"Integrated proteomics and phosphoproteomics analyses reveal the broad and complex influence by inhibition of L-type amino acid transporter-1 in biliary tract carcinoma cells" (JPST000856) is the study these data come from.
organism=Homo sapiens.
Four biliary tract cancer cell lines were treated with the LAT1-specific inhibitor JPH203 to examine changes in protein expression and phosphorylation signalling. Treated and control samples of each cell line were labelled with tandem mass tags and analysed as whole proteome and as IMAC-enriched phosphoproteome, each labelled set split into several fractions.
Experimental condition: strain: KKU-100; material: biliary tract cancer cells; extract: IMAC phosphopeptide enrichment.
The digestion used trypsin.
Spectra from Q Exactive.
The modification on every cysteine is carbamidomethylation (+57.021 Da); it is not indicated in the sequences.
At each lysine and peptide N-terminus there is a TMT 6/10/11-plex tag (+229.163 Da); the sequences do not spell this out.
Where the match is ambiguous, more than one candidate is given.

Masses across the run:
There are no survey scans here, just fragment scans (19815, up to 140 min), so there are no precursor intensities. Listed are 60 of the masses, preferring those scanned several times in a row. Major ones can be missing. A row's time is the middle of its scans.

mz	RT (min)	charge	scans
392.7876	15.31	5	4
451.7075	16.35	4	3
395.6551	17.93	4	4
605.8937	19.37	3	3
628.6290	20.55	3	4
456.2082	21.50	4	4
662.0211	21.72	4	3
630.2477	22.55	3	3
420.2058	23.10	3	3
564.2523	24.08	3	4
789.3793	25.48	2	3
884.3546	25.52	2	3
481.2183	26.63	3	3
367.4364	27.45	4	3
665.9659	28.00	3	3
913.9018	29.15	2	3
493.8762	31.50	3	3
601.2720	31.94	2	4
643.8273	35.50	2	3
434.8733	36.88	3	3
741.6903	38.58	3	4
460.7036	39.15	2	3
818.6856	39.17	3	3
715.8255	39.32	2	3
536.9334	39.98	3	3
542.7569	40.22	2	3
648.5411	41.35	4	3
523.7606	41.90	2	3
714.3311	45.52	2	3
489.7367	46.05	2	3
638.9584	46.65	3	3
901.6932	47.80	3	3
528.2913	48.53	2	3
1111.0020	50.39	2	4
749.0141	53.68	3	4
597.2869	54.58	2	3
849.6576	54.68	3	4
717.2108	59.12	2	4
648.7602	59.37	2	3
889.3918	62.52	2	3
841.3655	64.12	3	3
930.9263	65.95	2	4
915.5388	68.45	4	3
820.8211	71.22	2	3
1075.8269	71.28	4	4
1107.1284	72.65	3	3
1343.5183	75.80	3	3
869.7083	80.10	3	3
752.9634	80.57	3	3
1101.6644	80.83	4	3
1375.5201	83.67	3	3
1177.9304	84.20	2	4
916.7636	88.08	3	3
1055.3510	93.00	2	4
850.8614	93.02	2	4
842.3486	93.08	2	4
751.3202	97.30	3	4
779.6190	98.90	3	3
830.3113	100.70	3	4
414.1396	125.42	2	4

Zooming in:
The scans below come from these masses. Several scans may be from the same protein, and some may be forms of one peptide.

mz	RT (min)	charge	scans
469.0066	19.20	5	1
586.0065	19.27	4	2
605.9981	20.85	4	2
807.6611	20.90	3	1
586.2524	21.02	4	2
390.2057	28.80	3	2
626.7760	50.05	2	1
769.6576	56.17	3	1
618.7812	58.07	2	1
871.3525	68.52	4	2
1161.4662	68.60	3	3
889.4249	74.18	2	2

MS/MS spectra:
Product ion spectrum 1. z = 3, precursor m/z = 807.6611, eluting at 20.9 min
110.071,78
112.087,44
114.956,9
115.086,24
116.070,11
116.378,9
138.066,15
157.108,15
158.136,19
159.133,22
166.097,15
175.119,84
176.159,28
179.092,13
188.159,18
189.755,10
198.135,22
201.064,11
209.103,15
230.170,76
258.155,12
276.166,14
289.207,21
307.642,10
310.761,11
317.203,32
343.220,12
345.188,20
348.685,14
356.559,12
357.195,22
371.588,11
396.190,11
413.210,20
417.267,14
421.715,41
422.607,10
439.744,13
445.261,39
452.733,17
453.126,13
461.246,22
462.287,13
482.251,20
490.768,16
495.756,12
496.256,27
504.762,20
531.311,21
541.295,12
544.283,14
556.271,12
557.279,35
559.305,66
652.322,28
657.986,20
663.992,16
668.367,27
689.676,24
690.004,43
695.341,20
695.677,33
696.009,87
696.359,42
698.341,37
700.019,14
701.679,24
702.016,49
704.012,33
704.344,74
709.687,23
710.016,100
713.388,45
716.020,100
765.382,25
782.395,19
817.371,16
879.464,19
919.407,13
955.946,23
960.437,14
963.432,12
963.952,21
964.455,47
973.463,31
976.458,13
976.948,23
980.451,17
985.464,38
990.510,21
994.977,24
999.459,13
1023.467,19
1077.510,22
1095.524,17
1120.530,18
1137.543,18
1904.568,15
Interpretation: SQNHS[Phospho]RS[Phospho]PS[Phospho]EERGHSTR
Match probability: 0.80
Runners-up: SQNHS[Phospho]RS[Phospho]PSEERGHS[Phospho]TR 0.10
The doubt is over which residue is modified.
From: Nuclear speckle splicing regulatory protein 1 (NSRP1, Q9H0G5)
Peak annotations for the leading candidate: y1 at 175.119, immonium H at 110.071, tag ion at 230.170, b3 at 559.305, immonium R-NH3 at 112.087, b4 at 696.359, y7++ at 421.715, b2 at 445.261, y5 at 557.279, b1 at 317.203, a4 at 668.367, b5-H3PO4 at 765.382, b6-H3PO4++ at 461.246, y6++ at 357.195, a3 at 531.311, a1 at 289.207, y3-H2O at 345.188, y4-H2O at 482.251, y10-H3PO4 at 1137.543, y1-H2O at 157.108, b4++ at 348.685, a2 at 417.267, y2 at 276.166, y2-H2O at 258.155, b3-H2O at 541.295

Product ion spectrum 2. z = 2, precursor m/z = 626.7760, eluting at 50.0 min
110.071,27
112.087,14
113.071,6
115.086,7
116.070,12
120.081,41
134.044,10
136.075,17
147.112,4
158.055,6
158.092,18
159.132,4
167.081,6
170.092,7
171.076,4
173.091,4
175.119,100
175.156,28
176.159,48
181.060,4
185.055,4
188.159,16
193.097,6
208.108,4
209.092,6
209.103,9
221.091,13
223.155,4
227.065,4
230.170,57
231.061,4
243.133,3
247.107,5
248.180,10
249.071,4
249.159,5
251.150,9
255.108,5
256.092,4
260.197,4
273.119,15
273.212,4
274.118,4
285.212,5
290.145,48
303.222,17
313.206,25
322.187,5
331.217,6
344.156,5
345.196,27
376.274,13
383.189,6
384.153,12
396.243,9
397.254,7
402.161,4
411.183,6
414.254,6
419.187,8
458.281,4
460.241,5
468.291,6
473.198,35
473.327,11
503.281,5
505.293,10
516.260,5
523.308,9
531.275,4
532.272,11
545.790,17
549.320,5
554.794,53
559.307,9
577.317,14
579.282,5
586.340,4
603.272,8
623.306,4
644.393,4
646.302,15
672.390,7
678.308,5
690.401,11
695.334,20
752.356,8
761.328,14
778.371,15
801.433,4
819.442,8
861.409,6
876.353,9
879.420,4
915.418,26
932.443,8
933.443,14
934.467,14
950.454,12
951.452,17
Interpretation: T[Phospho]M[Oxidation]YLEDR
Match probability: 0.99
From: Ras-related protein Rab-6A (RAB6A, P20340) (or a close relative)
Peak annotations: y1 at 175.119, tag ion at 230.170, y2 at 290.145, y5 at 695.334, y1-NH3 at 158.092, immonium Y at 136.075, y2-NH3 at 273.119, y6-CH4SO at 778.371, immonium R-NH3 at 112.087, y4 at 532.272, y3 at 419.187, b1 at 411.183, a1 at 383.189, y5-NH3 at 678.308, b2-H3PO4 at 460.241, y3-NH3 at 402.161, b3-H3PO4 at 623.306

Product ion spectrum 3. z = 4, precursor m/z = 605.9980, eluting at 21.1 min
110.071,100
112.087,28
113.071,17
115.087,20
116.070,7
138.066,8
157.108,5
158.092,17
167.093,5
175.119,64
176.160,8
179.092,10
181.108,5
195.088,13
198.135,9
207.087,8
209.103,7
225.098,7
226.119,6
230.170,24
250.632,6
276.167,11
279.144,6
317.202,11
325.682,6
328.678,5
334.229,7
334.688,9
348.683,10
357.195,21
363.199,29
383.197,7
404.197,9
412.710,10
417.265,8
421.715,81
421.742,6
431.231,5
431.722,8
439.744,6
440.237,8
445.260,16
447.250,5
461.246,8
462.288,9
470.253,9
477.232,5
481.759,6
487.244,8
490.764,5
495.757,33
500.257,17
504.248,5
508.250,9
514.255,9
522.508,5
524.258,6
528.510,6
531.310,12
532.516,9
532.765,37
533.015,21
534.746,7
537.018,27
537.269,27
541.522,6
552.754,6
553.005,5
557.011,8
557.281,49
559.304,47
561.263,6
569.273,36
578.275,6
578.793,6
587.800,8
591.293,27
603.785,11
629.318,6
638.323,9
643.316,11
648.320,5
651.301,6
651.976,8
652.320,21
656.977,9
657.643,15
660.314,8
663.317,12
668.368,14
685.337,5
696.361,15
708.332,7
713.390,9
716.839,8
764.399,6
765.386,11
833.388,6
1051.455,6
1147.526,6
Interpretation: SQNHS[Phospho]RS[Phospho]PS[Phospho]EERGHSTR
Match probability: 0.95
From: Nuclear speckle splicing regulatory protein 1 (NSRP1, Q9H0G5)
Peak annotations: immonium H at 110.071, y7++ at 421.715, y1 at 175.119, y5 at 557.281, b3 at 559.304, y10-H3PO4++ at 569.273, y3 at 363.199, immonium R-NH3 at 112.087, tag ion at 230.170, y6++ at 357.195, y1-NH3 at 158.092, y4 at 500.257, b2 at 445.260, b4 at 696.361, a4 at 668.368, int(GH) at 195.088, a3 at 531.310, b1 at 317.202, y2 at 276.167, b5-H3PO4 at 765.386, y7-H2O++ at 412.710, b4++ at 348.683, b6-H3PO4++ at 461.246, a2 at 417.265, int(HS-H2O) at 207.087, int(HS) at 225.098, b5-H3PO4++ at 383.197, y5++ at 279.144, y4++ at 250.632, y8-H2O++ at 477.232, y1-H2O at 157.108, int(GH-CO) at 167.093

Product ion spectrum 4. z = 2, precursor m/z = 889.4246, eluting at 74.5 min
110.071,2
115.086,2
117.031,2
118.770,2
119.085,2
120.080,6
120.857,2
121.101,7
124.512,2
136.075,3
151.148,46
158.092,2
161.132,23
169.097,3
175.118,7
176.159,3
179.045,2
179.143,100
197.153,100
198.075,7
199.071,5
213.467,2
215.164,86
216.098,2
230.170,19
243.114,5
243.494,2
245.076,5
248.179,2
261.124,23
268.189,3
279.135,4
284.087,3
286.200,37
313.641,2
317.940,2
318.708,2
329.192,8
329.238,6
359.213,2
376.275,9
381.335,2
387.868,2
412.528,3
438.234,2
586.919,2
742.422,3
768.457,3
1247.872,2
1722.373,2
Interpretation: none found

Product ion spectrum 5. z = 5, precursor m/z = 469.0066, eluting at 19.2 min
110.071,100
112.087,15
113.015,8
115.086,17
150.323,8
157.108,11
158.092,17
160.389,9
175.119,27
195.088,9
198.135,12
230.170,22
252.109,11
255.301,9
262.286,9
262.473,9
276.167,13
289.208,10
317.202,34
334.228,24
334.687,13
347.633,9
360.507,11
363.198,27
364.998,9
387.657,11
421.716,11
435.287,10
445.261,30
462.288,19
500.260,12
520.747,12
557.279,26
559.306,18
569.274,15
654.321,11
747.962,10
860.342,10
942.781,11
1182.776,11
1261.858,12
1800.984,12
Against scan 3, the neutral mass is about 79.97 Da lighter. The peaks in common include that scan's b2, b3, y1, y2, y3, y4, y5 and y7++.
Interpretation: SQNHSRS[Phospho]PS[Phospho]EERGHSTR
Match probability: 0.80
Runners-up: SQNHS[Phospho]RSPS[Phospho]EERGHSTR 0.15
The doubt is over which residue is modified.
From: Nuclear speckle splicing regulatory protein 1 (NSRP1, Q9H0G5)
Peak annotations for the leading candidate: immonium H at 110.071, b1 at 317.202, b2 at 445.261, y1 at 175.119, y3 at 363.198, y5 at 557.279, tag ion at 230.170, b3 at 559.306, y1-NH3 at 158.092, y10-H3PO4++ at 569.274, immonium R-NH3 at 112.087, y2 at 276.167, y9-H3PO4++ at 520.747, y4 at 500.260, int(NH) at 252.109, y7++ at 421.716, y1-H2O at 157.108, a1 at 289.208, int(GH) at 195.088

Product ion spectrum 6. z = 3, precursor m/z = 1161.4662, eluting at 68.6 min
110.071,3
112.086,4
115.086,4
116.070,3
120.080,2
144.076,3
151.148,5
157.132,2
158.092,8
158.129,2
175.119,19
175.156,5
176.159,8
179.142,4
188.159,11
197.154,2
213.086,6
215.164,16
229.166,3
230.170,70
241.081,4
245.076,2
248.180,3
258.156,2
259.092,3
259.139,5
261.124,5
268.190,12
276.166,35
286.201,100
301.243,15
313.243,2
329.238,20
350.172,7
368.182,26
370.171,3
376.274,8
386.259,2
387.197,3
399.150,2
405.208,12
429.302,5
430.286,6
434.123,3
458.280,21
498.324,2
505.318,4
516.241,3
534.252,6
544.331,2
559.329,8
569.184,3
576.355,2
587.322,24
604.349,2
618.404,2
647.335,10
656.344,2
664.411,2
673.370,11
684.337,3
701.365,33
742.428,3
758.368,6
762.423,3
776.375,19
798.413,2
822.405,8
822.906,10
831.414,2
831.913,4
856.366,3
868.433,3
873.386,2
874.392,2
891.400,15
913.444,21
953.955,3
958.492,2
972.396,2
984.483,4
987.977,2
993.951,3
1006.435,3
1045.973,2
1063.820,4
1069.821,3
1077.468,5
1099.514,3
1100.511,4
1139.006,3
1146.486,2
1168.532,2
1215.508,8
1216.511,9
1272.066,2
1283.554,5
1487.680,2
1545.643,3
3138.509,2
Interpretation: VEENPDADS[Phospho]DFDAKS[Phospho]S[Phospho]ADDEIEETR
Match probability: 0.98
From: Nuclear speckle splicing regulatory protein 1 (NSRP1, Q9H0G5)
Peak annotations: tag ion at 230.170, y2 at 276.166, b4 at 701.365, b3 at 587.322, b2 at 458.280, b6 at 913.444, b1 at 329.238, y6 at 776.375, y1 at 175.119, y7 at 891.400, a1 at 301.243, y3 at 405.208, a4 at 673.370, y5 at 647.335, y1-NH3 at 158.092, a3 at 559.329, y6-H2O at 758.368, a2 at 430.286, y4 at 534.252, int(PD) at 213.086, y2-NH3 at 259.139, y9 at 1077.468, b10-H3PO4 at 1283.554, int(AK) at 429.302, int(EE-H2O) at 241.081, b7 at 984.483, immonium R-NH3 at 112.086, b8 isotope at 1100.511, y3-H2O at 387.197, b8 at 1099.514, b12-H3PO4 at 1545.643, int(EE) at 259.092, y8 at 1006.435, y4-H2O at 516.241, b4-NH3 at 684.337, immonium F at 120.080, b9-H3PO4 at 1168.532, int(DE) at 245.076, y2-H2O at 258.156, y10-H3PO4 at 1146.486, y7-H2O isotope at 874.392, y7-H2O at 873.386, int(PDAD) at 399.150, int(DAK) at 544.331, b5 at 798.413

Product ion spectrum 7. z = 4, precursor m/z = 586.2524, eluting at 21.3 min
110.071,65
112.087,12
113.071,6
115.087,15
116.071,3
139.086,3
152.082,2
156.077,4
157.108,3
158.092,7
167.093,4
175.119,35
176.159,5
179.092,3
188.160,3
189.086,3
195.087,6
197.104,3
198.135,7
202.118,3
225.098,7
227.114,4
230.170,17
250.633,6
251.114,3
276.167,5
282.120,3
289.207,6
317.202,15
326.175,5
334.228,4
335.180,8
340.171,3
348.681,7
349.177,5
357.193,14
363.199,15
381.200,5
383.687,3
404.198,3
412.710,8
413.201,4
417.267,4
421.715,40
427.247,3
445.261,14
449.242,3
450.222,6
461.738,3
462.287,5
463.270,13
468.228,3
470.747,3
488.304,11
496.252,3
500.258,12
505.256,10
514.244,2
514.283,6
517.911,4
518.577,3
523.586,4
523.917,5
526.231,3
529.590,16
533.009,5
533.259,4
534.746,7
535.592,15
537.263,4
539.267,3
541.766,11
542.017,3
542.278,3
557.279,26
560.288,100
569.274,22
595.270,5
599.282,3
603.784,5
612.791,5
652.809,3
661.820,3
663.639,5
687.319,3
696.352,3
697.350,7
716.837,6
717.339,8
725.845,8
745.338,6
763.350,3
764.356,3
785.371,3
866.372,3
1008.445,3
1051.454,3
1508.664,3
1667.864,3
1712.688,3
Compared with scan 3, this peptide measures about 78.98 Da lighter. Recurring here: scan 3's y1, y2, y3, y4, y4++, y5, y6++ and y7++.
Interpretation: SQN[Deamidated]HS[Phospho]RS[Phospho]PSEERGHSTR
Match probability: 0.90
From: Nuclear speckle splicing regulatory protein 1 (NSRP1, Q9H0G5)
Peak annotations: b3 at 560.288, immonium H at 110.071, y7++ at 421.715, y1 at 175.119, y5 at 557.279, y10-H2O++ at 569.274, tag ion at 230.170, b1 at 317.202, y3 at 363.199, y6++ at 357.193, b2 at 445.261, y4 at 500.258, immonium R-NH3 at 112.087, y7-H2O++ at 412.710, int(HS) at 225.098, y6-NH3++ at 348.681, b4 at 697.350, y1-NH3 at 158.092, int(GH) at 195.087, y4++ at 250.633, a1 at 289.207, b4++ at 349.177, y11-H3PO4++ at 612.791, y2 at 276.167, a2 at 417.267, y7-NH3++ at 413.201, int(GH-CO) at 167.093, b6-H3PO4++ at 461.738, y5-H2O at 539.267, int(GHS) at 282.120, b3-H2O at 542.278, int(ST) at 189.086, int(PSEER) at 599.282, y1-H2O at 157.108, y6-NH3 at 696.352, b5-H3PO4++ at 383.687, b4-H2O++ at 340.171, int(HS-CO) at 197.104, b2-H2O at 427.247

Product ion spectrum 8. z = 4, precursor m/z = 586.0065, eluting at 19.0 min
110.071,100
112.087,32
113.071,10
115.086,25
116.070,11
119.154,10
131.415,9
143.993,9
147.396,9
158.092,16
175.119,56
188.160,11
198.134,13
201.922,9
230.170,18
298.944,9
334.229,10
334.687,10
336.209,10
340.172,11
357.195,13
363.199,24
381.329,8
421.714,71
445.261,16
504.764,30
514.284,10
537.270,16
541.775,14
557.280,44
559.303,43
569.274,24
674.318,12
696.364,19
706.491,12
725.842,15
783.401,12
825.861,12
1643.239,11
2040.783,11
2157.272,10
Against scan 3, the neutral mass is about 79.97 Da lighter. The peaks in common include scan 3's b2, b3, b4, y1, y3, y5, y6++ and y7++.
Interpretation: SQNHSRS[Phospho]PS[Phospho]EERGHSTR
Match probability: 0.98
From: Nuclear speckle splicing regulatory protein 1 (NSRP1, Q9H0G5)
Peak annotations: immonium H at 110.071, y7++ at 421.714, y1 at 175.119, y5 at 557.280, b3 at 559.303, immonium R-NH3 at 112.087, b7-H3PO4++ at 504.764, y10-H3PO4++ at 569.274, y3 at 363.199, b4 at 696.364, tag ion at 230.170, b2 at 445.261, y1-NH3 at 158.092, y6++ at 357.195, b5 at 783.401, b4-NH3++ at 340.172

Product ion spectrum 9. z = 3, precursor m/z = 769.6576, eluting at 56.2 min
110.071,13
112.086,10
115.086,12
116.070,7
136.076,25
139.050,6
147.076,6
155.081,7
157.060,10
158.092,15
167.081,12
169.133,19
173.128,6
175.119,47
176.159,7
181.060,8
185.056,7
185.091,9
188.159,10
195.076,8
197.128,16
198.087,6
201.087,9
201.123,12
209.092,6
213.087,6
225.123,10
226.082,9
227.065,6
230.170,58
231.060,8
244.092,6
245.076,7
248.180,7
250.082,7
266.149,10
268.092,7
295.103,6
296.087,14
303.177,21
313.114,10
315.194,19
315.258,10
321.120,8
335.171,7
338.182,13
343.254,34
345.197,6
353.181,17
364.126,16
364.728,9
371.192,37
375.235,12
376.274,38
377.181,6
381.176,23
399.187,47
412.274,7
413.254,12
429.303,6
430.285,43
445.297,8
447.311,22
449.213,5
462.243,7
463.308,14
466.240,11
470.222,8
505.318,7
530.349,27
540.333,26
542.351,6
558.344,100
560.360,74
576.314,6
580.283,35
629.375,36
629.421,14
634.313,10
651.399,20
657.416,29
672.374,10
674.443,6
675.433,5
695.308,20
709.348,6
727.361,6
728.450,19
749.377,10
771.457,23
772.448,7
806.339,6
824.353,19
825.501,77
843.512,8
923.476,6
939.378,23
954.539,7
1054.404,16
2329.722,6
Interpretation: LSQVNES[Phospho]DADDEDNYGAR
Match probability: 0.99
From: Protocadherin Fat 4 (FAT4, Q6V0I7)
Peak annotations: b3 at 558.344, tag ion at 230.170, y1 at 175.119, b2 at 430.285, y5 at 580.283, b1 at 343.254, b4 at 657.416, a3 at 530.349, b3-H2O at 540.333, immonium Y at 136.076, b5 at 771.457, y8 at 939.378, y3 at 303.177, y6 at 695.308, y7 at 824.353, y9 at 1054.404, y1-NH3 at 158.092, a4 at 629.421, y4 at 466.240, a1 at 315.258, immonium R-NH3 at 112.086, b2-H2O at 412.274, y7-H2O at 806.339, y4-NH3 at 449.213

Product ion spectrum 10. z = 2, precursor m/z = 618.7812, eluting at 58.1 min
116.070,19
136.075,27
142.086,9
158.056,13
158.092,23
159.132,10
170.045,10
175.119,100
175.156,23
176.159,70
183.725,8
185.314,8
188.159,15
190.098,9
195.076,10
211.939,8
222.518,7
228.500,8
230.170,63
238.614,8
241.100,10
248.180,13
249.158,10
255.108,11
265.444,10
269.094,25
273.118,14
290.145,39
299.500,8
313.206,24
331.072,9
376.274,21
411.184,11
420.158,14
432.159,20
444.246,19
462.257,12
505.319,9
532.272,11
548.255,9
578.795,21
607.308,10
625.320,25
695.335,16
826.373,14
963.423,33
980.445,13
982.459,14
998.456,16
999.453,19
Compared with scan 2, this peptide measures about 15.99 Da lighter. Recurring here: scan 2's b1, y1, y2, y4 and y5.
Interpretation: T[Phospho]MYLEDR
Match probability: 0.99
From: Ras-related protein Rab-6A (RAB6A, P20340) (or a close relative)
Peak annotations: y1 at 175.119, tag ion at 230.170, y2 at 290.145, immonium Y at 136.075, y1-NH3 at 158.092, b2-H3PO4 at 444.246, y5 at 695.335, y2-NH3 at 273.118, y6 at 826.373, b1 at 411.184, y4 at 532.272, b3-H3PO4 at 607.308

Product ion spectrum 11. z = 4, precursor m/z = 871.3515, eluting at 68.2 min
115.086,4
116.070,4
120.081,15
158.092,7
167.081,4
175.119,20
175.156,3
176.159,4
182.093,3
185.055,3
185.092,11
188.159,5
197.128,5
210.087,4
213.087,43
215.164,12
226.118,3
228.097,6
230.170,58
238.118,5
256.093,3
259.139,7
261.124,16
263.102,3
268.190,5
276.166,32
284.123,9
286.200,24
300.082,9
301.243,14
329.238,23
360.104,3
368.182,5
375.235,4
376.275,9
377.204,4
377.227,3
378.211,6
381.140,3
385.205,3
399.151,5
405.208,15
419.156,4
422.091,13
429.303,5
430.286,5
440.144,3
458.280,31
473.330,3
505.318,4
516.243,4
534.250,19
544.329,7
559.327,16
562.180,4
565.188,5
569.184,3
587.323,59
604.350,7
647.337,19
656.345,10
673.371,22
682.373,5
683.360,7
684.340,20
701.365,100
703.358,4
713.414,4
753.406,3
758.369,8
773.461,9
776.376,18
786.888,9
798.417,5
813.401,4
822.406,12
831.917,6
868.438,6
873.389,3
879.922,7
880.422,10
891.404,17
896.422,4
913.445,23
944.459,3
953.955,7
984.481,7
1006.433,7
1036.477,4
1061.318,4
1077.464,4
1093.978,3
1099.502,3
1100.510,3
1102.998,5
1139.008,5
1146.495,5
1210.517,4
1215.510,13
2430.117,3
Same neutral mass as scan 6, in a different charge state and at about the same time. Recurring here: scan 6's y2, y3, y4, y5, y6, y7, y8 and y9.
Interpretation: VEENPDADS[Phospho]DFDAKS[Phospho]S[Phospho]ADDEIEETR
Match probability: 0.90
From: Nuclear speckle splicing regulatory protein 1 (NSRP1, Q9H0G5)
Peak annotations: b4 at 701.365, b3 at 587.323, tag ion at 230.170, int(PD) at 213.087, y2 at 276.166, b2 at 458.280, b6 at 913.445, b1 at 329.238, a4 at 673.371, b4-NH3 at 684.340, y1 at 175.119, y5 at 647.337, y4 at 534.250, y6 at 776.376, y7 at 891.404, a3 at 559.327, immonium F at 120.081, y3 at 405.208, a1 at 301.243, int(PD-CO) at 185.092, int(PDA) at 284.123, y6-H2O at 758.369, b7 at 984.481, y1-NH3 at 158.092, int(DAK) at 544.329, b4-H2O at 683.360, y2-NH3 at 259.139, y8 at 1006.433, int(PDAD) at 399.151, b5 at 798.417, y10-H3PO4 at 1146.495, a2 at 430.286, int(AK) at 429.303, y9 at 1077.464, b6-NH3 at 896.422, y4-H2O at 516.243, int(DF) at 263.102, b8 isotope at 1100.510, y7-H2O at 873.389, int(DDE) at 360.104, b8 at 1099.502

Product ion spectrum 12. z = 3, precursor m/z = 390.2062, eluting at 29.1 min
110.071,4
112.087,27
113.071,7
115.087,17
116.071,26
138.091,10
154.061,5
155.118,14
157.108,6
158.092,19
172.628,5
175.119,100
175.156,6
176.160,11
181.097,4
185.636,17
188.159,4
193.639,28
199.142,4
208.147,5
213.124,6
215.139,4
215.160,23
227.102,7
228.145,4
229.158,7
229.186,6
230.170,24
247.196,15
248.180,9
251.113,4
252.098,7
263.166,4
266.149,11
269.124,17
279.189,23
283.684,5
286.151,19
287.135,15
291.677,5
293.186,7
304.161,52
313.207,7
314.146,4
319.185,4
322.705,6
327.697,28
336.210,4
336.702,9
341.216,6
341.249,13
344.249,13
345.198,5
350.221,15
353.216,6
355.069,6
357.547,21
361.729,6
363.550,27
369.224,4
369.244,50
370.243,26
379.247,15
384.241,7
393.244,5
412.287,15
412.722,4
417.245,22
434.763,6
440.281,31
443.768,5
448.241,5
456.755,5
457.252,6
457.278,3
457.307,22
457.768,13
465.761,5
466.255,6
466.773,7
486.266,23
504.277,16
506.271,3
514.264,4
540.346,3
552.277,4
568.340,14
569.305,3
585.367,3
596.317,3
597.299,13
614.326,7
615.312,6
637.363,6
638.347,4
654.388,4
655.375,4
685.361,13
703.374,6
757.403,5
Interpretation: RAQS[Phospho]IER
Match probability: 0.99
From: Etoposide-induced protein 2.4 homolog (EI24, O14681)
Peak annotations: y1 at 175.119, y2 at 304.161, b2-NH3 at 440.281, b1++ at 193.639, b4-H3PO4++ at 327.697, immonium R-NH3 at 112.087, tag ion at 230.170, y4-H3PO4 at 486.266, b2 at 457.307, y3 at 417.245, precursor-H3PO4+++ at 357.547, y2-H2O at 286.151, y1-NH3 at 158.092, y2-NH3 at 287.135, b3-NH3 at 568.340, y6-H3PO4 at 685.361, b3++ at 293.186, b2++ at 229.158, y5-H3PO4 at 614.326, b5-H3PO4++ at 384.241, y1-H2O at 157.108, b4-H3PO4 at 654.388, b3 at 585.367

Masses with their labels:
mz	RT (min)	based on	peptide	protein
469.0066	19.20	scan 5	SQNHSRS[Phospho]PS[Phospho]EERGHSTR (site uncertain)	NSRP1
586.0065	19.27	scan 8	SQNHSRS[Phospho]PS[Phospho]EERGHSTR	NSRP1
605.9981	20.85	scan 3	SQNHS[Phospho]RS[Phospho]PS[Phospho]EERGHSTR	NSRP1
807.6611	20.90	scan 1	SQNHS[Phospho]RS[Phospho]PS[Phospho]EERGHSTR (site uncertain)	NSRP1
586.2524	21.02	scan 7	SQN[Deamidated]HS[Phospho]RS[Phospho]PSEERGHSTR	NSRP1
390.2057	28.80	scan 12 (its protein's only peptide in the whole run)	RAQS[Phospho]IER	EI24 (rests on one peptide)
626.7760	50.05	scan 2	T[Phospho]M[Oxidation]YLEDR	RAB6A (or a close relative)
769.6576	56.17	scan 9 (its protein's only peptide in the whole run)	LSQVNES[Phospho]DADDEDNYGAR	FAT4 (rests on one peptide)
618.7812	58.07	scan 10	T[Phospho]MYLEDR	RAB6A (or a close relative)
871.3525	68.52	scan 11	VEENPDADS[Phospho]DFDAKS[Phospho]S[Phospho]ADDEIEETR	NSRP1
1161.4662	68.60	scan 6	VEENPDADS[Phospho]DFDAKS[Phospho]S[Phospho]ADDEIEETR	NSRP1
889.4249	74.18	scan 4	not assigned	-

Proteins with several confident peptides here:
- Scans 1, 3, 5, 6, 7, 8 and 11: 2 peptides of Nuclear speckle splicing regulatory protein 1 (NSRP1, Q9H0G5). These scans cover residues 240-264 and 285-301 of its 558 residues.